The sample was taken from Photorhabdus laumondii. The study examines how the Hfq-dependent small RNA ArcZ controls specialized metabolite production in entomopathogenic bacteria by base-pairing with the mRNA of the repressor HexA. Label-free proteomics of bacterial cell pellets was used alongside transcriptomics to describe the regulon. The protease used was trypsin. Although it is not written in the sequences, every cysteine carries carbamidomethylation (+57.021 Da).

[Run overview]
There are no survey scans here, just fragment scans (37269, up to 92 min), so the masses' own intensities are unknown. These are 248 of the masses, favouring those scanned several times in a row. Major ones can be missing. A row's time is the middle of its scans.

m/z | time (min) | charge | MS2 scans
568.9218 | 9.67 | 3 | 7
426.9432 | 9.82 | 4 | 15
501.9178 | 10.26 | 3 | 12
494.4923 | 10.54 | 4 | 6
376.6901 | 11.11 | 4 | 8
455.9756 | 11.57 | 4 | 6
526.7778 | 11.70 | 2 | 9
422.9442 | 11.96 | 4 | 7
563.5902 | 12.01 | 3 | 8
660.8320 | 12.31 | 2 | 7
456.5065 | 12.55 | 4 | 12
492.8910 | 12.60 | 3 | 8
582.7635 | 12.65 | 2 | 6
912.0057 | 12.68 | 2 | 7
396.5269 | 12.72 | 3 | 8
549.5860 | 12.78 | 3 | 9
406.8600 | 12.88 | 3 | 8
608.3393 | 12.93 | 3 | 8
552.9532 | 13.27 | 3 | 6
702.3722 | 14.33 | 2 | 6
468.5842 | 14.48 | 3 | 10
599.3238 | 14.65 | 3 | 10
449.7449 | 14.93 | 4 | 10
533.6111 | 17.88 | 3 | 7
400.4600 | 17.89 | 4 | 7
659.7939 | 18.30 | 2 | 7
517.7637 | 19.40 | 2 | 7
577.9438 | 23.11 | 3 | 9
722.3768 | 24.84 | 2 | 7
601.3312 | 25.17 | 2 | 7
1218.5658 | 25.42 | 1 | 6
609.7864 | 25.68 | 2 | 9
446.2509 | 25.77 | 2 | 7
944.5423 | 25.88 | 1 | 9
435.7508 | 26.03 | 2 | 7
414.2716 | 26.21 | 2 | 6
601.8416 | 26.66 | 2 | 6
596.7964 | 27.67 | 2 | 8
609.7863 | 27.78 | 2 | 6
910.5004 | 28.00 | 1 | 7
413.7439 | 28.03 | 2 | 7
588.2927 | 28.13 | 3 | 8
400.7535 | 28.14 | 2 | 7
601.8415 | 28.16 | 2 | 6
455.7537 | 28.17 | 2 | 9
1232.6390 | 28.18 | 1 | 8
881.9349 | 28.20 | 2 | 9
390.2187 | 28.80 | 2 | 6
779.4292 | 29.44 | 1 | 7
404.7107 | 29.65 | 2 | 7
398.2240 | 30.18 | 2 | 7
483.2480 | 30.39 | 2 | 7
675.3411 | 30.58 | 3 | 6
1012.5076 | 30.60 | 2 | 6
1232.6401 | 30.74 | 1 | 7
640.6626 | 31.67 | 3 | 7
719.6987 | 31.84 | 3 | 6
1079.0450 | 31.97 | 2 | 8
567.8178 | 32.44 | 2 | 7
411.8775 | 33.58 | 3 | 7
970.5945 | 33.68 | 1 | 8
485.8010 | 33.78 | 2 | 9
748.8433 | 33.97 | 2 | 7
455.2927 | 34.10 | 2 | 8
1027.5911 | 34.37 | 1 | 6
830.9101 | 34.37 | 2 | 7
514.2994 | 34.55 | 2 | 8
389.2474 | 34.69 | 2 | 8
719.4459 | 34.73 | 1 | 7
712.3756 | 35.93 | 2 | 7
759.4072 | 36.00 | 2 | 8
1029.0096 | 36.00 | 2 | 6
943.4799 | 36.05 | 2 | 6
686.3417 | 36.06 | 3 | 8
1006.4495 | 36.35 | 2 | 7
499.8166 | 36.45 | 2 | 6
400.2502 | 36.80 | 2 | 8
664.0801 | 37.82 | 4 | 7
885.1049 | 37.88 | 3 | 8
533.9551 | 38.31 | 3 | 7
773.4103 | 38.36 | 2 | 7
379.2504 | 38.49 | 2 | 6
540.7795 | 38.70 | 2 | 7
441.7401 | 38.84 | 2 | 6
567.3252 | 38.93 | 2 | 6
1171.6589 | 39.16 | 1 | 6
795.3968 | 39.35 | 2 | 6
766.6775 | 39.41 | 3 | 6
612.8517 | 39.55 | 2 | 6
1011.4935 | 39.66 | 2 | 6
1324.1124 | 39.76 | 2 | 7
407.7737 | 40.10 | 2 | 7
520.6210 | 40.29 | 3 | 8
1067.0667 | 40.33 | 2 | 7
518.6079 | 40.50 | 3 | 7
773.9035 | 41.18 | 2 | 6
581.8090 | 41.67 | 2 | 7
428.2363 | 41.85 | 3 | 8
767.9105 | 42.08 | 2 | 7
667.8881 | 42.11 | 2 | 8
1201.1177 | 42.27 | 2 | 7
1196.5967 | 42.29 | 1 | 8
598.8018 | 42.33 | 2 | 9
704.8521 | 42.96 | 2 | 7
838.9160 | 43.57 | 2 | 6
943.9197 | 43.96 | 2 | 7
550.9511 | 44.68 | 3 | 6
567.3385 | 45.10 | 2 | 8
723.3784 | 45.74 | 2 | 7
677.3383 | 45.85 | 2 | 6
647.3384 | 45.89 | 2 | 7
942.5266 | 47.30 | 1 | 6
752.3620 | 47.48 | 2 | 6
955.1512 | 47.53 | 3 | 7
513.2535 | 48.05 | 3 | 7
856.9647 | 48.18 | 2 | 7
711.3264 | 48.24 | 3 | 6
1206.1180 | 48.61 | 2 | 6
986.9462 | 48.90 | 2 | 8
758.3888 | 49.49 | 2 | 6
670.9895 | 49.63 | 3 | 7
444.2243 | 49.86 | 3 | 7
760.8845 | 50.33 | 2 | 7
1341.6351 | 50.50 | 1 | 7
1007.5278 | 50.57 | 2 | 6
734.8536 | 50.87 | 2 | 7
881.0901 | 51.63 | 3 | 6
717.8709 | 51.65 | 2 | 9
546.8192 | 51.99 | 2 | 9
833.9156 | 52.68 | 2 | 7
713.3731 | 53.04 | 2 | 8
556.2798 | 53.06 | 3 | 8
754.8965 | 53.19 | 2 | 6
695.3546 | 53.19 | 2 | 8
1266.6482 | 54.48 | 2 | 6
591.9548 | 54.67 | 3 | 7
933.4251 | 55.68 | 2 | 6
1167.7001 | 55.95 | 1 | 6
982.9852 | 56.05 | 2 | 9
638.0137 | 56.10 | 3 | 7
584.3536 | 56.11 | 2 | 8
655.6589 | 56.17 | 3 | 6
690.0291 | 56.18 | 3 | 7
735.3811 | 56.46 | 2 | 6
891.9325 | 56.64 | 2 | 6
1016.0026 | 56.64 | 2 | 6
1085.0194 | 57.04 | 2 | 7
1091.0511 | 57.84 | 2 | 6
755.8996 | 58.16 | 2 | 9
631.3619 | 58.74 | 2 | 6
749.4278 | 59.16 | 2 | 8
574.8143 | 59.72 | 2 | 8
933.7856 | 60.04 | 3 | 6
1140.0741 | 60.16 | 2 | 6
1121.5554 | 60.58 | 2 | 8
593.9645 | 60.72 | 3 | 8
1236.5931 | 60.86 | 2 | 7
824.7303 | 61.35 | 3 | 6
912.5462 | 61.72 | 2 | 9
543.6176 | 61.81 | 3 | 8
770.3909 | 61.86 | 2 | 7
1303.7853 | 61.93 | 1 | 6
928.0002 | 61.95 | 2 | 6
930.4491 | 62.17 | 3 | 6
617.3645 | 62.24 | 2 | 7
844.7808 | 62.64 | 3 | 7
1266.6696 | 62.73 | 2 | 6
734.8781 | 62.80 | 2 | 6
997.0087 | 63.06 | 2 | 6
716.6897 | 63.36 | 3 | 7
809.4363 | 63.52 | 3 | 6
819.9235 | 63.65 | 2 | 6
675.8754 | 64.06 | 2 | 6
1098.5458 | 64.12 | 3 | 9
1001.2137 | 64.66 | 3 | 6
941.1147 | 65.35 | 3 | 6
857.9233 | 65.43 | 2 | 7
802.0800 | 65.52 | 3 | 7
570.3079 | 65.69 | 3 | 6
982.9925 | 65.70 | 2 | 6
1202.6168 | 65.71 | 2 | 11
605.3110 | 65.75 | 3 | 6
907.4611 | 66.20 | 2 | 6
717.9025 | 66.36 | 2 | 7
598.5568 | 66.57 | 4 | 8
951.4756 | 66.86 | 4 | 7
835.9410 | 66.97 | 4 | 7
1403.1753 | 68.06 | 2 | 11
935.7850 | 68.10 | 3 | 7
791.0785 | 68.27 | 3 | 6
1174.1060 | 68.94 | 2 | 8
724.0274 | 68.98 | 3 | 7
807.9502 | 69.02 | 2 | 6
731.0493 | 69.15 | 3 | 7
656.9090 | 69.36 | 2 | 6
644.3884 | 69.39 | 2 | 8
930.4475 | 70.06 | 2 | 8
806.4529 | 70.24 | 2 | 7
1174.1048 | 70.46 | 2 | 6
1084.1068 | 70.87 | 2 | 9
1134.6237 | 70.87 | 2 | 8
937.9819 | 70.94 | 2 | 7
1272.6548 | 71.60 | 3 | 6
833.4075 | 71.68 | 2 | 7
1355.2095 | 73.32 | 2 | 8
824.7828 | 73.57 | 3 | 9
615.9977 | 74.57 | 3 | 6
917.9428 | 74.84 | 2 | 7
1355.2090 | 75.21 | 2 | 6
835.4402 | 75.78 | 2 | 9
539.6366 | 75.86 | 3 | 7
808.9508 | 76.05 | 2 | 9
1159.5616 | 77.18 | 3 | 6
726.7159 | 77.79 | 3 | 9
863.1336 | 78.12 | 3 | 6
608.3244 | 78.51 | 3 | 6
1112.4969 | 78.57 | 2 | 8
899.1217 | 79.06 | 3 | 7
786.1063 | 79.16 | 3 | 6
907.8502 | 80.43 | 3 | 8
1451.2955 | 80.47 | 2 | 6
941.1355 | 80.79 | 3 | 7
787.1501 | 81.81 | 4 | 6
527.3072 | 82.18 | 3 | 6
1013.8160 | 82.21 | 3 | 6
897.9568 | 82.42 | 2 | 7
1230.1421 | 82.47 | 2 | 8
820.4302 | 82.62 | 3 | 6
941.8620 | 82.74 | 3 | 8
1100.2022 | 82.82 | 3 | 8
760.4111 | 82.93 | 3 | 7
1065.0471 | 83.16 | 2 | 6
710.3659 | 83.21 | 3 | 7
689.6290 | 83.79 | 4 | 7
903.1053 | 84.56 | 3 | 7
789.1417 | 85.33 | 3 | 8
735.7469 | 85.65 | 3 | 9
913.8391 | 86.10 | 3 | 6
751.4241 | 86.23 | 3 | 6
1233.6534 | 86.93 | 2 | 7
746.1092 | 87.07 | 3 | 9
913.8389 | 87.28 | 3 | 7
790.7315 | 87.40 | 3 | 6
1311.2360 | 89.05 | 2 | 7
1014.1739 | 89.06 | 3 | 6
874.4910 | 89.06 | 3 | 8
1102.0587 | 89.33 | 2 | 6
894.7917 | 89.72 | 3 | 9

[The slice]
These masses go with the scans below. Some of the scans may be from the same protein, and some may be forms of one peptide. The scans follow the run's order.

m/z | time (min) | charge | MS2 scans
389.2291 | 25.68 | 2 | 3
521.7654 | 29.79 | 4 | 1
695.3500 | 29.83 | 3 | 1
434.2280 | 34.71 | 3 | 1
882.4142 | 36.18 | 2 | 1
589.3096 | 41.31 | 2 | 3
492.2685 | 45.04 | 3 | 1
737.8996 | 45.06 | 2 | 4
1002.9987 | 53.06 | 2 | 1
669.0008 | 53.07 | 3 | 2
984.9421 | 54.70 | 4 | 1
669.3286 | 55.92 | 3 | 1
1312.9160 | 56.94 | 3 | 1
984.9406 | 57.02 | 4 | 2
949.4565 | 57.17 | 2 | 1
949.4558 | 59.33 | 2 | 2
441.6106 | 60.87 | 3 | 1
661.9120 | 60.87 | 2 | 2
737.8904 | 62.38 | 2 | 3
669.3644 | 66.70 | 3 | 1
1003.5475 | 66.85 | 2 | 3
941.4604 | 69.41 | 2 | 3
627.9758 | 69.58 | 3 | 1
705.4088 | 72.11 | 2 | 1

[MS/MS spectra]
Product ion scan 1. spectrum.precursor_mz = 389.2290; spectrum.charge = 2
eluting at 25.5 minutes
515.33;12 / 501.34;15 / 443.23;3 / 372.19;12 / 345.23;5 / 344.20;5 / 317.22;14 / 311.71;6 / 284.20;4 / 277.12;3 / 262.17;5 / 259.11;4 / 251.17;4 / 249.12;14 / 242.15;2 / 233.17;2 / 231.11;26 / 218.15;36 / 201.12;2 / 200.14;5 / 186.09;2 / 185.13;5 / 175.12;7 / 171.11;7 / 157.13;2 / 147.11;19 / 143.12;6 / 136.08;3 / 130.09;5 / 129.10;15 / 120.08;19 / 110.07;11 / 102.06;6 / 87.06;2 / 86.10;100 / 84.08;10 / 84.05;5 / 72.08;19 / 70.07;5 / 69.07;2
Call: EFIAVAK
Confidence in the match: highly likely
Interpreted peaks: y1 +K (147.11); y2 +A (218.15); y3 +V (317.22); y5 +IA (501.34); y5++ (251.17); b2 +EF (277.12); y1-H2O (129.10); y1-NH3 (130.09); y2-H2O (200.14); y2-NH3 (201.12); b2-H2O (259.11); b3-H2O (372.19); b4-H2O (443.23); a1 (102.06); a2 (249.12); internal AV-CO (143.12); internal IA-CO (157.13); internal AV (171.11); internal IA (185.13); internal AVA (242.15); internal IAV (284.20); V immonium (72.08); E-H2O immonium (84.05); K-NH3 immonium (84.08); L/I immonium (86.10); F immonium (120.08)

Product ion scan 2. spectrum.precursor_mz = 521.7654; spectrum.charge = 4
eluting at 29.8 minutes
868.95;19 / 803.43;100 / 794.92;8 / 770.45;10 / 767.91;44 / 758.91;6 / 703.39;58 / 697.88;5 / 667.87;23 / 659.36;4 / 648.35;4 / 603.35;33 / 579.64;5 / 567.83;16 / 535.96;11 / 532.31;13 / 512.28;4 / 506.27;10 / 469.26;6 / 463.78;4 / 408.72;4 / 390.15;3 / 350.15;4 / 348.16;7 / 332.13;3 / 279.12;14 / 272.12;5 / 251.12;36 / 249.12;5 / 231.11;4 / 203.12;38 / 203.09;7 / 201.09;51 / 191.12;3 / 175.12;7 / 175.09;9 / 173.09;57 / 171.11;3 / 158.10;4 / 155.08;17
Call: AEFMAEAEAAHRPASQVLR
Confidence in the match: almost certain
Interpreted peaks: y1 +R (175.12); y7 (770.45); y8++ +R (463.78); y9++ +H (532.31); y10++ +A (567.83); y11++ +A (603.35); y12++ +E (667.87); y13++ +A (703.39); y13+++ (469.26); y14++ +E (767.91); y14+++ (512.28); y15++ +A (803.43); y15+++ (535.96); y16++ +M (868.95); y16+++ (579.64); b2 +AE (201.09); b3 +F (348.16); y12-NH3++ (659.36); y14-H2O++ (758.91); y15-NH3++ (794.92); a2 (173.09); internal MA-CO (175.09); internal MA (203.09); internal FM-CO (251.12); internal AEA (272.12); internal FM (279.12); internal MAE (332.13); internal FMA (350.15)

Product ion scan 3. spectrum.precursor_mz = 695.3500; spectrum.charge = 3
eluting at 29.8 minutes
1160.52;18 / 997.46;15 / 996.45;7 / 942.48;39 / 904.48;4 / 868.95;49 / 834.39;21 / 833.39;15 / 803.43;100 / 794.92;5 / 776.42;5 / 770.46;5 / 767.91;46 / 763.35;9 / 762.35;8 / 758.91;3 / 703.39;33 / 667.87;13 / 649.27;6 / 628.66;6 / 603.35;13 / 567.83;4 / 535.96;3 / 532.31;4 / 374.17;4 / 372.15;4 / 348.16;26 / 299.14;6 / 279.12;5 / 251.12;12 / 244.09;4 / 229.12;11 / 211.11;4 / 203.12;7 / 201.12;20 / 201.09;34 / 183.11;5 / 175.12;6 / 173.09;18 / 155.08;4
Same neutral mass as scan 2, at another charge and at about the same time. Recurring here: that scan's y9++, y10++, y11++, y12++, y13++, y14++, y15++ and y16++.
Call: AEFMAEAEAAHRPASQVLR
Confidence in the match: almost certain
Interpreted peaks: y1 +R (175.12); y7 (770.46); y9++ +HR (532.31); y10++ +A (567.83); y11++ +A (603.35); y12++ +E (667.87); y13++ +A (703.39); y14++ +E (767.91); y15++ +A (803.43); y16++ +M (868.95); y17++ +F (942.48); y17+++ (628.66); b2 +AE (201.09); b3 +F (348.16); y14-H2O++ (758.91); y15-NH3++ (794.92); a2 (173.09); internal FM-CO (251.12); internal FM (279.12)

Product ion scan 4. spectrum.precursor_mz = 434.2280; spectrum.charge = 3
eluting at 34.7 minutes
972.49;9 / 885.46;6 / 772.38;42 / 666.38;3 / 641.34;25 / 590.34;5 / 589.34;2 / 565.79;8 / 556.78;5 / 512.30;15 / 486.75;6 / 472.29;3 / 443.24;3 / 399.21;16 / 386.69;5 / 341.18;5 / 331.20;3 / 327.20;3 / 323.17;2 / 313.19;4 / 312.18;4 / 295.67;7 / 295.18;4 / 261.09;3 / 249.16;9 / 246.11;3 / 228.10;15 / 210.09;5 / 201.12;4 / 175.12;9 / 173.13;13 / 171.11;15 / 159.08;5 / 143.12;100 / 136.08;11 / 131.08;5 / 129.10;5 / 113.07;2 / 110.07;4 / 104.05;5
Call: GIGTSIMEISHR
Confidence in the match: almost certain
Interpreted peaks: y1 +R (175.12); y2 +H (312.18); y3 +S (399.21); y4 +I (512.30); y5 +E (641.34); y6 +M (772.38); y6++ (386.69); y7 +I (885.46); y7++ (443.24); y8 +S (972.49); y8++ (486.75); y10++ +GT (565.79); b2 +GI (171.11); y10-H2O++ (556.78); a2 (143.12); internal GT-CO (131.08); internal GT (159.08); internal SI-CO (173.13); internal SI (201.12); internal GTS-H2O (228.10); internal GTS (246.11); internal ME (261.09); M immonium (104.05); H immonium (110.07)

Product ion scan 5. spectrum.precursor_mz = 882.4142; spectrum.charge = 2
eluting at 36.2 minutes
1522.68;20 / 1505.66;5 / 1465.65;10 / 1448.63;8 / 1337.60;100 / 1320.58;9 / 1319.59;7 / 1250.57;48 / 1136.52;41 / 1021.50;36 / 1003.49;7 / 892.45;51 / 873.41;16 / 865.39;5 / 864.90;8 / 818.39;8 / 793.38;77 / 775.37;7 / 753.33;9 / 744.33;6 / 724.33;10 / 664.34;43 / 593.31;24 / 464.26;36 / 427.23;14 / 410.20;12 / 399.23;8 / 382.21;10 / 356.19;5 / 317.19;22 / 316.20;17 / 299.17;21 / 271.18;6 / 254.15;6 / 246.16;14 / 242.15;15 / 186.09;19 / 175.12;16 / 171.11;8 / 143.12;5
Call: AGLGQSNDEVEAEFAAR
Confidence in the match: almost certain
Interpreted peaks: y1 +R (175.12); y2 +A (246.16); y3 +A (317.19); y4 +F (464.26); y5 +E (593.31); y6 +A (664.34); y7 +E (793.38); y8 +V (892.45); y9 +E (1021.50); y10 +D (1136.52); y11 +N (1250.57); y12 +S (1337.60); y13 +Q (1465.65); y14 +G (1522.68); y15++ +L (818.39); b3 +AGL (242.15); b4 +G (299.17); b5 +Q (427.23); y7-H2O (775.37); y9-H2O (1003.49); y12-H2O (1319.59); y12-NH3 (1320.58); y13-NH3 (1448.63); y13-H2O++ (724.33); y14-NH3 (1505.66); y14-NH3++ (753.33); b5-NH3 (410.20); a4 (271.18); a5 (399.23); prec-H2O++ (873.41); internal GL-CO (143.12); internal GL (171.11); internal GQ (186.09); internal GLGQ (356.19)

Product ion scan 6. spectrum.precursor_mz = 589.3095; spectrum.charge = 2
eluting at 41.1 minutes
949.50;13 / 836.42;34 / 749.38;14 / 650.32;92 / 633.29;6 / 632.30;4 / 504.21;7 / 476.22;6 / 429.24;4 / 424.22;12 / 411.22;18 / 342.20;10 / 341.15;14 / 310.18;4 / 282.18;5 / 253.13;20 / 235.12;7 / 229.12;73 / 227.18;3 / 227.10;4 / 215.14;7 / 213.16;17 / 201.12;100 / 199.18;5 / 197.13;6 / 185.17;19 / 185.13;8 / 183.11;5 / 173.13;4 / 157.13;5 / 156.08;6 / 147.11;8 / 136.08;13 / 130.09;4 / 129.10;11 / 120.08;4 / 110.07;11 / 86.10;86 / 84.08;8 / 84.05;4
Call: DLLSVPENYK
Confidence in the match: almost certain
Interpreted peaks: y1 +K (147.11); y2 +Y (310.18); y3 +N (424.22); y5 +PE (650.32); y6 +V (749.38); y7 +S (836.42); y8 +L (949.50); b2 +DL (229.12); b3 +L (342.20); b4 +S (429.24); y1-H2O (129.10); y1-NH3 (130.09); y5-H2O (632.30); y5-NH3 (633.29); b4-H2O (411.22); a2 (201.12); internal VP (197.13); internal LL-CO (199.18); internal PE (227.10); internal LL (227.18); internal PEN (341.15); internal PENY (504.21); E-H2O immonium (84.05); K-NH3 immonium (84.08); L/I immonium (86.10); Y immonium (136.08)

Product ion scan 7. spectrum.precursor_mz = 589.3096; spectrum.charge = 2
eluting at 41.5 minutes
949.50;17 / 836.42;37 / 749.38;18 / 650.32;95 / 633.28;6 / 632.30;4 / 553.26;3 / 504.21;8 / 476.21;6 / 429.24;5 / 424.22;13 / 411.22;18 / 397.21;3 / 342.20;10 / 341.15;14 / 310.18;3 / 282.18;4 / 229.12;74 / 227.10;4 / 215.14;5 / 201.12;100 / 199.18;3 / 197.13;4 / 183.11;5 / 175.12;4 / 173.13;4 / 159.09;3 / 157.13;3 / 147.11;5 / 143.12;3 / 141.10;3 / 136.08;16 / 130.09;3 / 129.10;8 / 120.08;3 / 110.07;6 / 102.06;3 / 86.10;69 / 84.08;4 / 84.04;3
Same precursor as scan 6 and at about the same time. The peaks in common include that scan's b4, y1, y2, y3, y5, y6, y7 and y8.
Call: DLLSVPENYK
Confidence in the match: almost certain
Interpreted peaks: y1 +K (147.11); y2 +Y (310.18); y3 +N (424.22); y4 +E (553.26); y5 +P (650.32); y6 +V (749.38); y7 +S (836.42); y8 +L (949.50); b2 +DL (229.12); b3 +L (342.20); b4 +S (429.24); y1-H2O (129.10); y1-NH3 (130.09); y5-H2O (632.30); y5-NH3 (633.28); b4-H2O (411.22); a2 (201.12); internal VP (197.13); internal PE (227.10); internal PEN (341.15); internal PENY (504.21); E-H2O immonium (84.04); K-NH3 immonium (84.08); L/I immonium (86.10); E immonium (102.06); Y immonium (136.08)

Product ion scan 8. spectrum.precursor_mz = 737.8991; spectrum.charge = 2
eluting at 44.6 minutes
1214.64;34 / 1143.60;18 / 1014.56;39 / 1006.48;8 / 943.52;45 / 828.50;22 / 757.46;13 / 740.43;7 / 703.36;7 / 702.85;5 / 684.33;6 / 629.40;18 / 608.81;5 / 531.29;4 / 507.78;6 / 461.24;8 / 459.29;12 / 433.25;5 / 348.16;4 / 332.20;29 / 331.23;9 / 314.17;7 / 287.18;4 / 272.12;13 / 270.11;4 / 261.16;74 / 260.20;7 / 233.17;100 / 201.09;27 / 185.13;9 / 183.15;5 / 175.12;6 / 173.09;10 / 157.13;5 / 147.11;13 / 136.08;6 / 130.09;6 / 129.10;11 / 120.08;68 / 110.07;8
Call: FLAEADAQGLQALK
Confidence in the match: almost certain
Interpreted peaks: y1 +K (147.11); y2 +L (260.20); y3 +A (331.23); y4 +Q (459.29); y6 +GL (629.40); y7 +Q (757.46); y8 +A (828.50); y9 +D (943.52); y10 +A (1014.56); y10++ (507.78); y11 +E (1143.60); y12 +A (1214.64); b2 +FL (261.16); b3 +A (332.20); b4 +E (461.24); y1-H2O (129.10); y1-NH3 (130.09); y7-NH3 (740.43); a2 (233.17); a4 (433.25); internal LA-CO (157.13); internal AE-CO (173.09); internal LA (185.13); internal AE (201.09); internal AEA (272.12); internal LAE (314.17); F immonium (120.08)

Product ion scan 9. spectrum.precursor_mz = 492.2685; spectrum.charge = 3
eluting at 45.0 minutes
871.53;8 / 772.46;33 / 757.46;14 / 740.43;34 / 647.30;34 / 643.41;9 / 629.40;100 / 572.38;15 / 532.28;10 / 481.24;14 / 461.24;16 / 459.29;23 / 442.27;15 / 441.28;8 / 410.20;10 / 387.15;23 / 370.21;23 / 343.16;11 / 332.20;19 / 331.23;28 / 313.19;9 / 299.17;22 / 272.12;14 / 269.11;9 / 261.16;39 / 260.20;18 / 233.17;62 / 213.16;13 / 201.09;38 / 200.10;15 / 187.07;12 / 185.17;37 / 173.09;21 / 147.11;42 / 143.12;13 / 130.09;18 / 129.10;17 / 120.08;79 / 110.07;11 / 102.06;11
Same neutral mass as scan 8, at another charge and at about the same time. Shared peaks include scan 8's b3, b4, y1, y2, y3, y4, y6 and y7.
Call: FLAEADAQGLQALK
Confidence in the match: almost certain
Interpreted peaks: y1 +K (147.11); y2 +L (260.20); y3 +A (331.23); y4 +Q (459.29); y5 +L (572.38); y6 +G (629.40); y7 +Q (757.46); b2 +FL (261.16); b3 +A (332.20); b4 +E (461.24); b5 +A (532.28); b6 +D (647.30); y1-H2O (129.10); y1-NH3 (130.09); y4-H2O (441.28); y4-NH3 (442.27); y7-NH3 (740.43); a2 (233.17); internal AE-CO (173.09); internal AD (187.07); internal AQ (200.10); internal AE (201.09); internal AEA (272.12); internal QGL (299.17); internal LQA (313.19); internal AQGL (370.21); internal AEAD (387.15); E immonium (102.06); F immonium (120.08)

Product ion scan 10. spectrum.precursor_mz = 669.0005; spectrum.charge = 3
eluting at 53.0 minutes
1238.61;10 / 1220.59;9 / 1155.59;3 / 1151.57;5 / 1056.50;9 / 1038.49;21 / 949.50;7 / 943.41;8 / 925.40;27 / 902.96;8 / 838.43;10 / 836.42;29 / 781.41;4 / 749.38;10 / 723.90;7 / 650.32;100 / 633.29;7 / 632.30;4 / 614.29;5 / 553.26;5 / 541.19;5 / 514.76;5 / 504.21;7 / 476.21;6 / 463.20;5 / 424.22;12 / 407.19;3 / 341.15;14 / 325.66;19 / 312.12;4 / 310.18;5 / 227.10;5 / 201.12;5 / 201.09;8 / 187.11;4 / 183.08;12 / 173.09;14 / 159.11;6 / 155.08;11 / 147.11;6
Against scan 7, this peptide measures about 827.38 Da heavier. Recurring here: that scan's y1, y2, y3, y4, y5, y6, y7 and y8. Shifted by that mass: scan 7's b2 to 1056.50 (b9 here).
Call: EAENDLRDLLSVPENYK
Confidence in the match: almost certain
Interpreted peaks: y1 +K (147.11); y2 +Y (310.18); y3 +N (424.22); y4 +E (553.26); y5 +P (650.32); y5++ (325.66); y6 +V (749.38); y7 +S (836.42); y8 +L (949.50); y12++ (723.90); y13++ +D (781.41); y14++ +N (838.43); y15++ +E (902.96); b2 +EA (201.09); b8 (943.41); b9 +L (1056.50); y3-NH3 (407.19); y5-H2O (632.30); y5-NH3 (633.29); b2-H2O (183.08); b3-H2O (312.12); b5-H2O (541.19); b8-H2O (925.40); b8-H2O++ (463.20); b9-H2O (1038.49); b10-H2O (1151.57); b11-H2O (1238.61); a2 (173.09); internal SV-CO (159.11); internal SV (187.11); internal LS (201.12); internal PE (227.10); internal PEN (341.15); internal PENY (504.21)

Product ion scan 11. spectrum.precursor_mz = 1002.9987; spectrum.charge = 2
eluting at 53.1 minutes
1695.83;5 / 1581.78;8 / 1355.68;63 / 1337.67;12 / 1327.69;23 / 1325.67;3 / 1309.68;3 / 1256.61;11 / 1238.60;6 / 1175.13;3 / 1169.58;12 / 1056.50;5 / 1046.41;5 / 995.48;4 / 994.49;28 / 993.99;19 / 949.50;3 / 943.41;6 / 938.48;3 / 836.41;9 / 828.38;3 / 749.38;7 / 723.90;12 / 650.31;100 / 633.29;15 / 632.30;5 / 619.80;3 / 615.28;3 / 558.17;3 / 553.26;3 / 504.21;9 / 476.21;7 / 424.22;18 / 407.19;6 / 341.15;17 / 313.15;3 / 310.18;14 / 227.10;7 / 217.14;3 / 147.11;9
The same neutral mass as scan 10, at another charge and at about the same time. The peaks in common include that scan's y2, y3, y4, y5, y6, y7, y8 and y12++.
Call: EAENDLRDLLSVPENYK
Confidence in the match: almost certain
Interpreted peaks: y1 +K (147.11); y2 +Y (310.18); y3 +N (424.22); y4 +E (553.26); y5 +P (650.31); y6 +V (749.38); y7 +S (836.41); y8 +L (949.50); y12++ (723.90); y16++ (938.48); b7 (828.38); b8 +D (943.41); b9 +L (1056.50); b10 +L (1169.58); b11 +S (1256.61); b12 +V (1355.68); b14 +PE (1581.78); b15 +N (1695.83); y3-NH3 (407.19); y5-H2O (632.30); y5-NH3 (633.29); b11-H2O (1238.60); b11-H2O++ (619.80); b12-H2O (1337.67); a12 (1327.69); prec-H2O++ (993.99); prec-NH3++ (994.49); internal PE (227.10); internal PEN (341.15); internal PENY (504.21)

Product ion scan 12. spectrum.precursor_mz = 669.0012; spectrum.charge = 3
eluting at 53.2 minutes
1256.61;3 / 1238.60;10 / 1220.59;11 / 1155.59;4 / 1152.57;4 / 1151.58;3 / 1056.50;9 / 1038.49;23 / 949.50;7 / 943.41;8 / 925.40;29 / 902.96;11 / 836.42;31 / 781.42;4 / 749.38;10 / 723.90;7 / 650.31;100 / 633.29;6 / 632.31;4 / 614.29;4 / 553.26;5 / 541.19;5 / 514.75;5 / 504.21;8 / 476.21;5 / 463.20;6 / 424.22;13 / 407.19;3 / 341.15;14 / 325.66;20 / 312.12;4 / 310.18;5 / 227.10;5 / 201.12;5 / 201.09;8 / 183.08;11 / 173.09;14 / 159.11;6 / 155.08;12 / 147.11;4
The same neutral mass as scan 11, in a different charge state and at about the same time. Shared peaks include that scan's y2, y3, y4, y5, y6, y7, y8 and y12++.
Call: EAENDLRDLLSVPENYK
Confidence in the match: almost certain
Interpreted peaks: y1 +K (147.11); y2 +Y (310.18); y3 +N (424.22); y4 +E (553.26); y5 +P (650.31); y5++ (325.66); y6 +V (749.38); y7 +S (836.42); y8 +L (949.50); y12++ (723.90); y13++ +D (781.42); y15++ +EN (902.96); b2 +EA (201.09); b8 (943.41); b9 +L (1056.50); b11 +LS (1256.61); y3-NH3 (407.19); y5-H2O (632.31); y5-NH3 (633.29); b2-H2O (183.08); b3-H2O (312.12); b5-H2O (541.19); b8-H2O (925.40); b8-H2O++ (463.20); b9-H2O (1038.49); b10-H2O (1151.58); b11-H2O (1238.60); a2 (173.09); internal LS (201.12); internal PE (227.10); internal PEN (341.15); internal PENY (504.21); b10-H2O M+1 (1152.57)

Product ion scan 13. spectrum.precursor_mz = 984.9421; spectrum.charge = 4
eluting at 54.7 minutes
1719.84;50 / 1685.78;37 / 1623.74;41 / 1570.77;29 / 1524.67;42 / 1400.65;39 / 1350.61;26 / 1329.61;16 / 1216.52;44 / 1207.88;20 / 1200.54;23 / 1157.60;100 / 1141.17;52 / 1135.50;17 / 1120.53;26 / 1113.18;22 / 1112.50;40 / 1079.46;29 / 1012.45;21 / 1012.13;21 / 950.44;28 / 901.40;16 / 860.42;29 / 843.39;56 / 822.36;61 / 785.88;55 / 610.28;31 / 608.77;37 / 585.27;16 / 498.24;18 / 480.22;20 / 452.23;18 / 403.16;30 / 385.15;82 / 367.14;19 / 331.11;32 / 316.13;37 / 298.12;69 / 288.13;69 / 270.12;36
Call: EWSLSDDAAYVHYCPNETIDGIAIHEQPDFSDNK
Confidence in the match: highly likely
Interpreted peaks: y5 (610.28); y7 +PD (822.36); y9 +EQ (1079.46); y10 +H (1216.52); y10++ (608.77); y11 +I (1329.61); y12 +A (1400.65); y14++ +GI (785.88); y15 +D (1685.78); y15++ (843.39); y20++ (1120.53); y21++ +C (1200.54); y23++ +HY (1350.61); y30+++ (1141.17); y32+++ +SL (1207.88); b2 +EW (316.13); b3 +S (403.16); b2-H2O (298.12); b3-H2O (385.15); b4-H2O (498.24); b5-H2O (585.27); a2 (288.13)

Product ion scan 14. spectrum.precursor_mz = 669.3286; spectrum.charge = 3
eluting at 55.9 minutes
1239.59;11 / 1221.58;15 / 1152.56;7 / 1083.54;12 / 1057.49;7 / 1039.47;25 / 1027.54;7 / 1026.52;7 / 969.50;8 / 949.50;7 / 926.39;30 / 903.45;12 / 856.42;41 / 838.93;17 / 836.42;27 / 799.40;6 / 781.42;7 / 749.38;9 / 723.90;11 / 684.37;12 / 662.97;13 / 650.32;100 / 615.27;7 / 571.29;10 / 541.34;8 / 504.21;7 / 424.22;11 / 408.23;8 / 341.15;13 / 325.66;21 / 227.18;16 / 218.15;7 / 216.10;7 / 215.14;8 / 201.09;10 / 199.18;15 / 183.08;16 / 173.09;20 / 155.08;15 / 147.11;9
Relative to scan 11, this peptide measures about 0.98 Da heavier. The peaks in common include that scan's y1, y3, y5, y6, y7, y8 and y12++. Shifted by that mass: scan 11's b9 to 1057.49.
Call: EAEN[Deamidated]DLRDLLSVPENYK
Confidence in the match: almost certain
Interpreted peaks: y1 +K (147.11); y3 +NY (424.22); y5 +PE (650.32); y5++ (325.66); y6 +V (749.38); y7 +S (836.42); y8 +L (949.50); y12++ (723.90); y13++ +D (781.42); y14++ +N[Deamidated] (838.93); y15++ +E (903.45); b2 +EA (201.09); b9 (1057.49); b2-H2O (183.08); b8-H2O (926.39); b9-H2O (1039.47); b10-H2O (1152.56); b11-H2O (1239.59); a2 (173.09); internal LL-CO (199.18); internal LL (227.18); internal PEN (341.15); internal PENY (504.21)

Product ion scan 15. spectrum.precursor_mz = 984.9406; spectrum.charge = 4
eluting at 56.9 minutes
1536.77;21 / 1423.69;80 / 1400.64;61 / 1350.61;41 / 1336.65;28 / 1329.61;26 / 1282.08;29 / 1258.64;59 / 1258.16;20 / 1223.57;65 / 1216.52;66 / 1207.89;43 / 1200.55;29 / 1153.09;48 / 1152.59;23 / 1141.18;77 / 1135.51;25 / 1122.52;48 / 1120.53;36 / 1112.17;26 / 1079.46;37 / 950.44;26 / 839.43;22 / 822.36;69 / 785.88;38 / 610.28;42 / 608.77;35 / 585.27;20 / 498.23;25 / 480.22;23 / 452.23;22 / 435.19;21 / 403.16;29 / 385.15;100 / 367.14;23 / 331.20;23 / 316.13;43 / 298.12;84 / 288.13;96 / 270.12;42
Same precursor as scan 13, but 2 min later. The peaks in common include that scan's y11, y12, y14++, y20++, y21++, y23++, y30+++ and y32+++.
Call: EWSLSDDAAYVHYCPNETIDGIAIHEQPDFSDNK
Confidence in the match: highly likely
Interpreted peaks: y5 (610.28); y7 +PD (822.36); y8 +Q (950.44); y9 +E (1079.46); y10 +H (1216.52); y10++ (608.77); y11 +I (1329.61); y12 +A (1400.64); y14++ +GI (785.88); y20++ (1120.53); y21++ +C (1200.55); y22++ +Y (1282.08); y23++ +H (1350.61); y29+++ (1112.17); y30+++ +S (1141.18); y32+++ +SL (1207.89); b2 +EW (316.13); b3 +S (403.16); b2-H2O (298.12); b3-H2O (385.15); b4-H2O (498.23); b5-H2O (585.27); a2 (288.13)

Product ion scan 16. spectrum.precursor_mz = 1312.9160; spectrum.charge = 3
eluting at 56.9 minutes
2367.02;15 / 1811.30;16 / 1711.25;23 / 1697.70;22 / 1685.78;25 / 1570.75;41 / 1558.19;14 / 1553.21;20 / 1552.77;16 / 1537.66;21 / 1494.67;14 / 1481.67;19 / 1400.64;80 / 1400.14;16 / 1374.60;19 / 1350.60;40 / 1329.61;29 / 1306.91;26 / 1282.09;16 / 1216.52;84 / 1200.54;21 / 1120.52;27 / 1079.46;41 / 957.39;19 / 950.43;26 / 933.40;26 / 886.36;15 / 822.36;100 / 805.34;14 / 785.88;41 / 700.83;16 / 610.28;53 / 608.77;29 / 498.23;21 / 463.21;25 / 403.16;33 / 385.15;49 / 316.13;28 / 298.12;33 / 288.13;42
Same neutral mass as scan 15, at another charge and at about the same time. Recurring here: that scan's y10++, y11, y12, y14++, y20++, y21++, y22++ and y23++.
Call: EWSLSDDAAYVHYCPNETIDGIAIHEQPDFSDNK
Confidence in the match: almost certain
Interpreted peaks: y4 (463.21); y5 +F (610.28); y7 +PD (822.36); y8 +Q (950.43); y9 +E (1079.46); y10 +H (1216.52); y10++ (608.77); y11 +I (1329.61); y12 +A (1400.64); y12++ (700.83); y14 +GI (1570.75); y14++ (785.88); y15 +D (1685.78); y20++ (1120.52); y21++ +C (1200.54); y22++ +Y (1282.09); y23++ +H (1350.60); y24++ +V (1400.14); y25++ +Y (1481.67); y30++ (1711.25); y32++ +SL (1811.30); b2 +EW (316.13); b3 +S (403.16); b12 (1374.60); b13 +Y (1537.66); b14 +C (1697.70); b27++ (1558.19); y7-NH3 (805.34); y8-NH3 (933.40); b2-H2O (298.12); b3-H2O (385.15); b4-H2O (498.23); b8-H2O (886.36); b9-H2O (957.39); a2 (288.13); prec-H2O+++ (1306.91)

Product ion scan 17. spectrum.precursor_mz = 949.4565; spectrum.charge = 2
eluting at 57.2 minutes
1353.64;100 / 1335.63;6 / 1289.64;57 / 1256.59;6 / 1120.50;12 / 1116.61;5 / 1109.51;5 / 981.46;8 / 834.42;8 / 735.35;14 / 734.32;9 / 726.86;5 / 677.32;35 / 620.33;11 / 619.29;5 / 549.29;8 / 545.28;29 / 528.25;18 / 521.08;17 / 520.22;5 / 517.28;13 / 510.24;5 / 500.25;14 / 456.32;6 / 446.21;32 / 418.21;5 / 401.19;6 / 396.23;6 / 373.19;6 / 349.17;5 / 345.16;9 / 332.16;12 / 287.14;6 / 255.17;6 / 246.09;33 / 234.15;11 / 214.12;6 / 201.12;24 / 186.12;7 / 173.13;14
Call: SLMNVPFQM[Oxidation]VDASLDSK
Confidence in the match: almost certain
Interpreted peaks: y2 +SK (234.15); y3 +D (349.17); y5 +SL (549.29); y6 +A (620.33); y7 +D (735.35); y8 +V (834.42); y9 +M[Oxidation] (981.46); y10 +Q (1109.51); y11 +F (1256.59); y12 +P (1353.64); y12++ (677.32); y13++ +V (726.86); b2 +SL (201.12); b3 +M (332.16); b4 +N (446.21); b5 +V (545.28); y12-CH4SO (1289.64); y12-H2O (1335.63); b5-NH3 (528.25); a2 (173.13); a4 (418.21); a5 (517.28); internal NV-CO (186.12); internal NV (214.12); internal MN (246.09); internal MNV (345.16); internal PFQ (373.19); internal PFQM[Oxidation] (520.22); internal PFQM[Oxidation]V (619.29); internal PFQM[Oxidation]VD (734.32)

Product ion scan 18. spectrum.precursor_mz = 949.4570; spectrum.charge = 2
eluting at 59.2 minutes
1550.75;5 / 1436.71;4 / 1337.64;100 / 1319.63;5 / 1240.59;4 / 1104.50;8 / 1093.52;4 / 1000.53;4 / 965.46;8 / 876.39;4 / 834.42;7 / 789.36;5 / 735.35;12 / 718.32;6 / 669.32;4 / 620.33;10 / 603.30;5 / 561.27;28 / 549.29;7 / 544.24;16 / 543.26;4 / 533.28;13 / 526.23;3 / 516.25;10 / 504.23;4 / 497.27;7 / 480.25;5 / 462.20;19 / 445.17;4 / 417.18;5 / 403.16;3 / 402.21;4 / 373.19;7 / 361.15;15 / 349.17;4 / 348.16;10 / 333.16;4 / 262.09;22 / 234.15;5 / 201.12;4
Same precursor as scan 17, but 2 min later. A modification may sit on another residue here, which would move the fragments between the two sites. Recurring here: that scan's b2, y2, y3, y5, y6, y7 and y8.
Call: SLM[Oxidation]NVPFQMVDASLDSK
Confidence in the match: almost certain
Interpreted peaks: y2 +SK (234.15); y3 +D (349.17); y5 +SL (549.29); y6 +A (620.33); y7 +D (735.35); y8 +V (834.42); y9 +M (965.46); y10 +Q (1093.52); y11 +F (1240.59); y12 +P (1337.64); y12++ (669.32); y14 +NV (1550.75); b2 +SL (201.12); b3 +M[Oxidation] (348.16); b4 +N (462.20); b5 +V (561.27); y6-NH3 (603.30); y7-NH3 (718.32); y12-H2O (1319.63); b4-NH3 (445.17); b5-CH4SO (497.27); b5-H2O (543.26); b5-NH3 (544.24); a5 (533.28); internal M[Oxidation]N (262.09); internal M[Oxidation]NV (361.15); internal PFQ (373.19); internal MVDA (417.18); internal PFQM (504.23)

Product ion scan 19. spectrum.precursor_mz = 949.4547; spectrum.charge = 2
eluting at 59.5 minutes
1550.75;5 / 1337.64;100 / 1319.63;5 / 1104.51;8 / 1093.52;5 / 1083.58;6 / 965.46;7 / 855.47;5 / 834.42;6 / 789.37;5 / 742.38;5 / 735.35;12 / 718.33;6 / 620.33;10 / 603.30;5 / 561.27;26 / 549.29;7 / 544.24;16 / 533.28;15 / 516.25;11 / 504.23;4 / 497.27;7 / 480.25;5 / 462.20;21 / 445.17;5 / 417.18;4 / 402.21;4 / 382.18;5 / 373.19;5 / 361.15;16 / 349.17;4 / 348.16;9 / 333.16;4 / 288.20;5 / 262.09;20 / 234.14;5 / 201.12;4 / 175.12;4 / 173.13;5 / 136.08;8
The same precursor as scan 17, but 2 min later. A modification may sit on another residue here, which would move the fragments between the two sites. The peaks in common include that scan's b2, y2, y3, y5, y6, y7 and y8.
Call: SLM[Oxidation]NVPFQMVDASLDSK
Confidence in the match: almost certain
Interpreted peaks: y2 +SK (234.14); y3 +D (349.17); y5 +SL (549.29); y6 +A (620.33); y7 +D (735.35); y8 +V (834.42); y9 +M (965.46); y10 +Q (1093.52); y12 +PF (1337.64); y14 +NV (1550.75); b2 +SL (201.12); b3 +M[Oxidation] (348.16); b4 +N (462.20); b5 +V (561.27); y6-NH3 (603.30); y7-NH3 (718.33); y12-H2O (1319.63); b4-NH3 (445.17); b5-CH4SO (497.27); b5-NH3 (544.24); a2 (173.13); a5 (533.28); internal M[Oxidation]N (262.09); internal M[Oxidation]NV (361.15); internal PFQ (373.19); internal MVDA (417.18); internal PFQM (504.23)

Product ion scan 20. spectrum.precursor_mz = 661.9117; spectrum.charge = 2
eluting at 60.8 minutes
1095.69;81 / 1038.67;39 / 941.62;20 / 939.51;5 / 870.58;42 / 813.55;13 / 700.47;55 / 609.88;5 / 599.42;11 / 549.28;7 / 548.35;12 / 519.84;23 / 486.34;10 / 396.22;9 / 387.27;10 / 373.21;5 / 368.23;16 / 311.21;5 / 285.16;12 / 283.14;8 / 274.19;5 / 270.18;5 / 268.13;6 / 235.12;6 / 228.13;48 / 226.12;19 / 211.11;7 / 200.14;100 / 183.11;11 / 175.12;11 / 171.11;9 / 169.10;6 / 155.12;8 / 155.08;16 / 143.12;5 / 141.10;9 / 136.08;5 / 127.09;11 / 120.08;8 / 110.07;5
Call: NIGPAGITLVIVR
Confidence in the match: almost certain
Interpreted peaks: y1 +R (175.12); y2 +V (274.19); y3 +I (387.27); y4 +V (486.34); y5 +L (599.42); y6 +T (700.47); y7 +I (813.55); y8 +G (870.58); y9 +A (941.62); y10 +P (1038.67); y10++ (519.84); y11 +G (1095.69); y11++ (548.35); b2 +NI (228.13); b3 +G (285.16); b2-NH3 (211.11); b3-NH3 (268.13); a2 (200.14); internal GP-CO (127.09); internal PA-CO (141.10); internal IG-CO (143.12); internal GP (155.08); internal PA (169.10); internal IG (171.11); internal GPA (226.12); internal GPAG (283.14)

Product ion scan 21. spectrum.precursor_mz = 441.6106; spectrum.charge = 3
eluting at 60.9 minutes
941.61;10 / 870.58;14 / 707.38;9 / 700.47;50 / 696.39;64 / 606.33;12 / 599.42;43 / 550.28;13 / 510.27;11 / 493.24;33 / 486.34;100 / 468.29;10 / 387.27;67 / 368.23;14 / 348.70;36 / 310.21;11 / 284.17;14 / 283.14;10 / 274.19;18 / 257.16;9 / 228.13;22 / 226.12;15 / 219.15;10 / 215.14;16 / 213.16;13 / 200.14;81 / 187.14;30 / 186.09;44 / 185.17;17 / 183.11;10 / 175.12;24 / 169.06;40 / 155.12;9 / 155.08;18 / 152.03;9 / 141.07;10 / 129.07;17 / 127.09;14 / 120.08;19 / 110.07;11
The same neutral mass as scan 20, at another charge and at about the same time. Recurring here: scan 20's y1, y2, y3, y4, y5, y6, y8 and y9.
Call: NIGPAGITLVIVR
Confidence in the match: almost certain
Interpreted peaks: y1 +R (175.12); y2 +V (274.19); y3 +I (387.27); y4 +V (486.34); y5 +L (599.42); y6 +T (700.47); y8 +GI (870.58); y9 +A (941.61); b2 +NI (228.13); b6 (510.27); b6-NH3 (493.24); b7-NH3 (606.33); b8-NH3 (707.38); a2 (200.14); a3 (257.16); internal GP-CO (127.09); internal AG (129.07); internal GP (155.08); internal LV-CO (185.17); internal IT-CO (187.14); internal LV (213.16); internal IT (215.14); internal GPA (226.12); internal GPAG (283.14)

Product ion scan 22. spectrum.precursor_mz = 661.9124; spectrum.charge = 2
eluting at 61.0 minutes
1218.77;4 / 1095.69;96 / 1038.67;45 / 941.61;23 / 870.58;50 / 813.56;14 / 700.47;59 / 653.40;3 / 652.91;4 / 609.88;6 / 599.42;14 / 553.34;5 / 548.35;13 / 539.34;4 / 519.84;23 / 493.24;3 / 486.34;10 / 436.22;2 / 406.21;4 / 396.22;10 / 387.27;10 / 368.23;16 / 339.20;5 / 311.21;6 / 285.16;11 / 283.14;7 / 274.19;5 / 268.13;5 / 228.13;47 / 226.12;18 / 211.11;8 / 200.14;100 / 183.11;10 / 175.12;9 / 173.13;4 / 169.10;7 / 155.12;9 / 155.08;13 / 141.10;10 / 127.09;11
The same neutral mass as scan 21, in a different charge state and at about the same time. The peaks in common include that scan's y1, y2, y3, y4, y5, y6, y8 and y9.
Call: NIGPAGITLVIVR
Confidence in the match: almost certain
Interpreted peaks: y1 +R (175.12); y2 +V (274.19); y3 +I (387.27); y4 +V (486.34); y5 +L (599.42); y6 +T (700.47); y7 +I (813.56); y8 +G (870.58); y9 +A (941.61); y10 +P (1038.67); y10++ (519.84); y11 +G (1095.69); y11++ (548.35); b2 +NI (228.13); b3 +G (285.16); y11-H2O++ (539.34); b2-NH3 (211.11); b3-NH3 (268.13); b5-NH3 (436.22); b6-NH3 (493.24); a2 (200.14); prec-H2O++ (652.91); prec-NH3++ (653.40); internal GP-CO (127.09); internal PA-CO (141.10); internal GP (155.08); internal PA (169.10); internal GPA (226.12); internal GPAG (283.14); internal IGPA (339.20); internal PAGITL (553.34)

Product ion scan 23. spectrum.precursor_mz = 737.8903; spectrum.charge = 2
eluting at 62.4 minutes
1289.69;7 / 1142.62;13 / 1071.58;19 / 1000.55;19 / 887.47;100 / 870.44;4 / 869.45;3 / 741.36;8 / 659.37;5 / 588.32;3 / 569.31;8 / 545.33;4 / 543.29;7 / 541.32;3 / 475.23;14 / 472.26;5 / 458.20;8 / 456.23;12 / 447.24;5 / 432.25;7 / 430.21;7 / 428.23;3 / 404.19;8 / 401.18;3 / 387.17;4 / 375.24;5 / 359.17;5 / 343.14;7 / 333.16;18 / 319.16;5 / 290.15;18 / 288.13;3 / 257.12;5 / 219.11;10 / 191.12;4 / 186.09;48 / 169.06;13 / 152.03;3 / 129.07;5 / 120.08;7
Call: GQFAAIPMNLLGDK
Confidence in the match: almost certain
Interpreted peaks: y3 +GDK (319.16); y4 +L (432.25); y5 +L (545.33); y6 +N (659.37); y8 +PM (887.47); y9 +I (1000.55); y10 +A (1071.58); y11 +A (1142.62); y12 +F (1289.69); b2 +GQ (186.09); b3 +F (333.16); b4 +A (404.19); b5 +A (475.23); b6 +I (588.32); y8-H2O (869.45); y8-NH3 (870.44); b2-NH3 (169.06); b4-NH3 (387.17); b5-NH3 (458.20); a5 (447.24); internal FA-CO (191.12); internal FA (219.11); internal FAA (290.15); internal PMN (343.14); internal MNL (359.17); internal IPMN (456.23); internal MNLL (472.26); internal PMNLL (569.31); F immonium (120.08)

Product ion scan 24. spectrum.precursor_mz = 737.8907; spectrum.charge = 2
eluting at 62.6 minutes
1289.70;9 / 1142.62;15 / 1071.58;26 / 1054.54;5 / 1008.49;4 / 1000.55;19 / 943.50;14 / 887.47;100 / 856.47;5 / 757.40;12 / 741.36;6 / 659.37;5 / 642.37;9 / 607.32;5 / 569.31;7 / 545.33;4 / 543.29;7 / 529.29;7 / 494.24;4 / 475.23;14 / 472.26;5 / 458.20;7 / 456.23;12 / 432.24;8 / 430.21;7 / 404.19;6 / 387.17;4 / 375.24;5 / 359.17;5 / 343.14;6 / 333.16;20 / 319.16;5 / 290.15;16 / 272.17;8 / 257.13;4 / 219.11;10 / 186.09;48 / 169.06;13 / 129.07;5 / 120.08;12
Same precursor as scan 23 and at about the same time. Shared peaks include that scan's y4, y5, y6, y8, y9, y10, y11 and y12.
Call: GQFAAIPMNLLGDK
Confidence in the match: almost certain
Interpreted peaks: y3 +GDK (319.16); y4 +L (432.24); y5 +L (545.33); y6 +N (659.37); y8 +PM (887.47); y9 +I (1000.55); y10 +A (1071.58); y11 +A (1142.62); y12 +F (1289.70); b2 +GQ (186.09); b3 +F (333.16); b4 +A (404.19); b5 +A (475.23); b2-NH3 (169.06); b4-NH3 (387.17); internal FA (219.11); internal FAA (290.15); internal PMN (343.14); internal MNL (359.17); internal IPMN (456.23); internal MNLL (472.26); internal PMNLL (569.31); F immonium (120.08)

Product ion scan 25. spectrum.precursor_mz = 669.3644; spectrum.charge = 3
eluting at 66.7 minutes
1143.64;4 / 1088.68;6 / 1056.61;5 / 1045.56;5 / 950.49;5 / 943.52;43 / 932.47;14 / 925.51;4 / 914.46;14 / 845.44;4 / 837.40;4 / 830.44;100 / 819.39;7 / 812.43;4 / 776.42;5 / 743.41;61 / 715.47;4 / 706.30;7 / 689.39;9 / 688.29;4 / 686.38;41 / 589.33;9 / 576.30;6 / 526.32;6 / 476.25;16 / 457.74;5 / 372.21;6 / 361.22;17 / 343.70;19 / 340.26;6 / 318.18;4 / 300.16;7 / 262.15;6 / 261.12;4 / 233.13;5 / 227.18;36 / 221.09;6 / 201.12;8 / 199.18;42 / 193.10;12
Call: IIIADYSSSILSGPLDVSR
Confidence in the match: almost certain
Interpreted peaks: y2 +SR (262.15); y3 +V (361.22); y4 +D (476.25); y5 +L (589.33); y6 +P (686.38); y6++ (343.70); y7 +G (743.41); y7++ (372.21); y8 +S (830.44); y9 +L (943.52); y10 +I (1056.61); y11 +S (1143.64); b2 +II (227.18); b3 +I (340.26); b5 +AD (526.32); b6 +Y (689.39); b7 +S (776.42); b9 +SS (950.49); y8-H2O (812.43); y9-H2O (925.51); b8-H2O (845.44); b9-H2O (932.47); b10-H2O (1045.56); a2 (199.18); internal SI (201.12); internal IAD (300.16)

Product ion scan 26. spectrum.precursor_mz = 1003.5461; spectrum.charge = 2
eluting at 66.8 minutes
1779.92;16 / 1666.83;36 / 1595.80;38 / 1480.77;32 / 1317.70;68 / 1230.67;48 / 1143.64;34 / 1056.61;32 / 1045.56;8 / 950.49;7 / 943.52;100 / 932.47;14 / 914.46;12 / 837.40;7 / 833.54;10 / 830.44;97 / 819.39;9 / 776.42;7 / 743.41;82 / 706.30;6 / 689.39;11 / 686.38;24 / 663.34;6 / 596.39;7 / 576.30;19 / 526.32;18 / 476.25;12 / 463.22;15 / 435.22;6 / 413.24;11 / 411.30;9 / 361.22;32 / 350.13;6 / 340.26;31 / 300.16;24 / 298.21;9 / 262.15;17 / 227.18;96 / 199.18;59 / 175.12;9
Same neutral mass as scan 25, at another charge and at about the same time. Recurring here: scan 25's y3, y4, y6, y7, y8, y9, y10 and y11.
Call: IIIADYSSSILSGPLDVSR
Confidence in the match: almost certain
Interpreted peaks: y1 +R (175.12); y2 +S (262.15); y3 +V (361.22); y4 +D (476.25); y6 +PL (686.38); y7 +G (743.41); y8 +S (830.44); y9 +L (943.52); y10 +I (1056.61); y11 +S (1143.64); y12 +S (1230.67); y13 +S (1317.70); y14 +Y (1480.77); y15 +D (1595.80); y16 +A (1666.83); y17 +I (1779.92); b2 +II (227.18); b3 +I (340.26); b4 +A (411.30); b5 +D (526.32); b6 +Y (689.39); b7 +S (776.42); b9 +SS (950.49); b9-H2O (932.47); b10-H2O (1045.56); a2 (199.18); internal IIA (298.21); internal IAD (300.16); internal ADY (350.13); internal IIAD (413.24); internal IADY (463.22)

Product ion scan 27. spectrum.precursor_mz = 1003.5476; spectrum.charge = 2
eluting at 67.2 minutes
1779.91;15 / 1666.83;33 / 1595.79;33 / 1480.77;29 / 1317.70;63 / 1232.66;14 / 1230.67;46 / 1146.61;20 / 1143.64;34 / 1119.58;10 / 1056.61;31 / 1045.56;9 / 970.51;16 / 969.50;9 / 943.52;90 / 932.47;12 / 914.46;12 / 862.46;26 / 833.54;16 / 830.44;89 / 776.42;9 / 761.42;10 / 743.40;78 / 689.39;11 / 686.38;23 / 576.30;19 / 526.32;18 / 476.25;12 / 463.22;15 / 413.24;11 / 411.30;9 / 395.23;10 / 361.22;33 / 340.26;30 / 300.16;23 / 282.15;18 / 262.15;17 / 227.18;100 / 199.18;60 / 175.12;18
The same precursor as scan 26 and at about the same time. Recurring here: that scan's y10, y11, y12, y13, y14, y15, y16 and y17.
Call: IIIADYSSSILSGPLDVSR
Confidence in the match: almost certain
Interpreted peaks: y1 +R (175.12); y2 +S (262.15); y3 +V (361.22); y4 +D (476.25); y6 +PL (686.38); y7 +G (743.40); y8 +S (830.44); y9 +L (943.52); y10 +I (1056.61); y11 +S (1143.64); y12 +S (1230.67); y13 +S (1317.70); y14 +Y (1480.77); y15 +D (1595.79); y16 +A (1666.83); y17 +I (1779.91); b2 +II (227.18); b3 +I (340.26); b4 +A (411.30); b5 +D (526.32); b6 +Y (689.39); b7 +S (776.42); b9-H2O (932.47); b10-H2O (1045.56); a2 (199.18); internal IAD (300.16); internal IIAD (413.24); internal IADY (463.22)

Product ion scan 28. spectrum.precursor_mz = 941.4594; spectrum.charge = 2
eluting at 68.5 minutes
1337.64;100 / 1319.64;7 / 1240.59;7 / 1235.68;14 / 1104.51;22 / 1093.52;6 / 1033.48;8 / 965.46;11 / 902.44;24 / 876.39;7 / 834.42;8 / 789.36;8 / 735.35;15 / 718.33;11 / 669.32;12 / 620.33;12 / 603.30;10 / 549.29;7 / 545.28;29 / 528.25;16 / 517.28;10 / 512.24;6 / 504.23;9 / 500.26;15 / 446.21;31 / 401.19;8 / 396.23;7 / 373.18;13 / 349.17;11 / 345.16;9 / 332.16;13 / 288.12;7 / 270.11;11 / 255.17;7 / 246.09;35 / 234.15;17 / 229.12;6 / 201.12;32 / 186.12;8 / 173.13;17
Relative to scan 19, this peptide measures about 15.99 Da lighter. The peaks in common include scan 19's y3, y5, y6, y7, y8, y9, y10 and y12. Moved by the same mass: scan 19's b3 to 332.16, b4 to 446.21, b5 to 545.28.
Call: SLMNVPFQMVDASLDSK
Confidence in the match: almost certain
Interpreted peaks: y2 +SK (234.15); y3 +D (349.17); y5 +SL (549.29); y6 +A (620.33); y7 +D (735.35); y8 +V (834.42); y9 +M (965.46); y10 +Q (1093.52); y11 +F (1240.59); y12 +P (1337.64); y12++ (669.32); b2 +SL (201.12); b3 +M (332.16); b4 +N (446.21); b5 +V (545.28); y6-NH3 (603.30); y7-NH3 (718.33); y12-H2O (1319.64); b5-NH3 (528.25); a2 (173.13); a5 (517.28); internal LD (229.12); internal MN (246.09); internal MNV (345.16); internal PFQ (373.18); internal PFQM (504.23)

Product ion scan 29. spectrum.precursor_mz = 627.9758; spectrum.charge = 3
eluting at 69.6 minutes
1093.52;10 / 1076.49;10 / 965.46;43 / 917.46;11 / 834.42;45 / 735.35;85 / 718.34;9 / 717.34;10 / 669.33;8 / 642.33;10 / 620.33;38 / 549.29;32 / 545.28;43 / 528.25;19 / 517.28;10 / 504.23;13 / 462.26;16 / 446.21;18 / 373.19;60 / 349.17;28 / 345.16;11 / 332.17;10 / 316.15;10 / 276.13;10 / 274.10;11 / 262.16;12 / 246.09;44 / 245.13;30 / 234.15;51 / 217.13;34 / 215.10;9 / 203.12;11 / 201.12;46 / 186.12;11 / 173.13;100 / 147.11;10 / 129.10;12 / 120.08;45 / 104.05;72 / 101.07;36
The same neutral mass as scan 28, at another charge. The peaks in common include that scan's y3, y5, y6, y7, y8, y9, y10 and y12++.
Call: SLMNVPFQMVDASLDSK
Confidence in the match: almost certain
Interpreted peaks: y1 +K (147.11); y2 +S (234.15); y3 +D (349.17); y4 +L (462.26); y5 +S (549.29); y6 +A (620.33); y7 +D (735.35); y8 +V (834.42); y9 +M (965.46); y10 +Q (1093.52); y12++ +PF (669.33); b2 +SL (201.12); b3 +M (332.17); b4 +N (446.21); b5 +V (545.28); b6 +P (642.33); b8 +FQ (917.46); y1-H2O (129.10); y7-H2O (717.34); y10-NH3 (1076.49); b5-NH3 (528.25); a2 (173.13); a5 (517.28); internal VD (215.10); internal LM-CO (217.13); internal LM (245.13); internal MN (246.09); internal DAS (274.10); internal FQ (276.13); internal SLD (316.15); internal MNV (345.16); internal PFQ (373.19); internal PFQM (504.23); Q immonium (101.07); M immonium (104.05); F immonium (120.08); y7-H2O M+1 (718.34)

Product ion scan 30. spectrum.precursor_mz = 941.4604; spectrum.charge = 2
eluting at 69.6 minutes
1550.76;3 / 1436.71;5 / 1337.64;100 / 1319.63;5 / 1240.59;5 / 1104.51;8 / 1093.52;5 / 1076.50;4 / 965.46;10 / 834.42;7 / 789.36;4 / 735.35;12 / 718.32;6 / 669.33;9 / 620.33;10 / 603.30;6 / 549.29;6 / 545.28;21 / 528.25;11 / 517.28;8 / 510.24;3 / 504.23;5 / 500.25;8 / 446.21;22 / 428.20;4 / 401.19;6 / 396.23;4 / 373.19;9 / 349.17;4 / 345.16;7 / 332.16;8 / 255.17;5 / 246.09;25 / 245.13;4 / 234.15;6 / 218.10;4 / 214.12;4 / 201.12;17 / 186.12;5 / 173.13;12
The same neutral mass as scan 29, in a different charge state and at about the same time. Recurring here: scan 29's y3, y5, y6, y7, y8, y9, y10 and y12++.
Call: SLMNVPFQMVDASLDSK
Confidence in the match: almost certain
Interpreted peaks: y2 +SK (234.15); y3 +D (349.17); y5 +SL (549.29); y6 +A (620.33); y7 +D (735.35); y8 +V (834.42); y9 +M (965.46); y10 +Q (1093.52); y11 +F (1240.59); y12 +P (1337.64); y12++ (669.33); y13 +V (1436.71); y14 +N (1550.76); b2 +SL (201.12); b3 +M (332.16); b4 +N (446.21); b5 +V (545.28); y6-NH3 (603.30); y7-NH3 (718.32); y10-NH3 (1076.50); y12-H2O (1319.63); b4-H2O (428.20); b5-NH3 (528.25); a2 (173.13); a5 (517.28); internal NV-CO (186.12); internal NV (214.12); internal MN-CO (218.10); internal LM (245.13); internal MN (246.09); internal MNV (345.16); internal PFQ (373.19); internal PFQM (504.23)

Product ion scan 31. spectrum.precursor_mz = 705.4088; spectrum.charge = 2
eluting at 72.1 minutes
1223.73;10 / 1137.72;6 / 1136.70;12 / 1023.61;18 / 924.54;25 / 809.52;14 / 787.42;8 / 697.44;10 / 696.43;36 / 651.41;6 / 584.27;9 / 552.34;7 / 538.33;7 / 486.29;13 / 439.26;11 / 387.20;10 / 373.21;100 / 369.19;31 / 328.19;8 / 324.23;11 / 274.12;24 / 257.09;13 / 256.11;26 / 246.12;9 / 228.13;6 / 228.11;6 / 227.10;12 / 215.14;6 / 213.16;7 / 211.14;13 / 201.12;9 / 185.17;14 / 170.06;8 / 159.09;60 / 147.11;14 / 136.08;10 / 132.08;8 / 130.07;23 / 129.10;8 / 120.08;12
Call: WSLVDLPIIPEK
Confidence in the match: almost certain
Interpreted peaks: y1 +K (147.11); y3 +PE (373.21); y4 +I (486.29); y6 +PI (696.43); y7 +L (809.52); y9 +VD (1023.61); y10 +L (1136.70); y11 +S (1223.73); b2 +WS (274.12); b3 +L (387.20); y1-H2O (129.10); b2-H2O (256.11); b3-H2O (369.19); a2 (246.12); internal LV-CO (185.17); internal SL (201.12); internal LP (211.14); internal LV (213.16); internal PE (227.10); internal LPI (324.23); internal LVD (328.19); internal DLPI (439.26); W immonium (159.09); y6 M+1 (697.44); y10 M+1 (1137.72)

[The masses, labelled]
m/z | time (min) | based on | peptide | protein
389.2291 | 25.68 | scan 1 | EFIAVAK | serC
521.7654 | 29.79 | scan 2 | AEFMAEAEAAHRPASQVLR | Antitoxin of toxin-antitoxin stability system (A0A6L9JP17)
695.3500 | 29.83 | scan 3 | AEFMAEAEAAHRPASQVLR | Antitoxin of toxin-antitoxin stability system (A0A6L9JP17)
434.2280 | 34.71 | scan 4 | GIGTSIMEISHR | serC
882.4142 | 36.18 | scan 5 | AGLGQSNDEVEAEFAAR | Antitoxin of toxin-antitoxin stability system (A0A6L9JP17)
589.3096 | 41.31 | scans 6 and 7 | DLLSVPENYK | serC
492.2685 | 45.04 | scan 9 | FLAEADAQGLQALK | serC
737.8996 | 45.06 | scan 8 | FLAEADAQGLQALK | serC
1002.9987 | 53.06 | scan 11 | EAENDLRDLLSVPENYK | serC
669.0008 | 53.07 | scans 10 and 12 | EAENDLRDLLSVPENYK | serC
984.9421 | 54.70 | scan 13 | EWSLSDDAAYVHYCPNETIDGIAIHEQPDFSDNK | serC
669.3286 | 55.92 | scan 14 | EAEN[Deamidated]DLRDLLSVPENYK | serC
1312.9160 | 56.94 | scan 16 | EWSLSDDAAYVHYCPNETIDGIAIHEQPDFSDNK | serC
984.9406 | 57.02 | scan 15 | EWSLSDDAAYVHYCPNETIDGIAIHEQPDFSDNK | serC
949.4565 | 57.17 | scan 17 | SLMNVPFQM[Oxidation]VDASLDSK | serC
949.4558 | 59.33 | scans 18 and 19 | SLM[Oxidation]NVPFQMVDASLDSK | serC
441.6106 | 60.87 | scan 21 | NIGPAGITLVIVR | serC
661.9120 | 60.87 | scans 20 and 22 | NIGPAGITLVIVR | serC
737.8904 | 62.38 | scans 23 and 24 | GQFAAIPMNLLGDK | serC
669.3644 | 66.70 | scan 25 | IIIADYSSSILSGPLDVSR | serC
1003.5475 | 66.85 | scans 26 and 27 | IIIADYSSSILSGPLDVSR | serC
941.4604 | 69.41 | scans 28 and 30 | SLMNVPFQMVDASLDSK | serC
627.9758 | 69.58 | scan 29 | SLMNVPFQMVDASLDSK | serC
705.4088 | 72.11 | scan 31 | WSLVDLPIIPEK | topB

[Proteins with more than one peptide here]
- Scans 1, 4, 6, 7, 8, 9, 10, 11, 12, 13, 14, 15, 16, 17, 18, 19, 20, 21, 22, 23, 24, 25, 26, 27, 28, 29 and 30: 10 peptides of Phosphoserine aminotransferase (serC, Q7N6D6). These scans cover residues 31-42, 45-68, 78-91, 136-188, 199-211 and 296-326 of its 362 residues.
- Scans 2, 3 and 5: 2 peptides of Antitoxin of toxin-antitoxin stability system (GPY51_20225, A0A6L9JP17). These scans cover residues 17-35 and 68-84 of its 92 residues.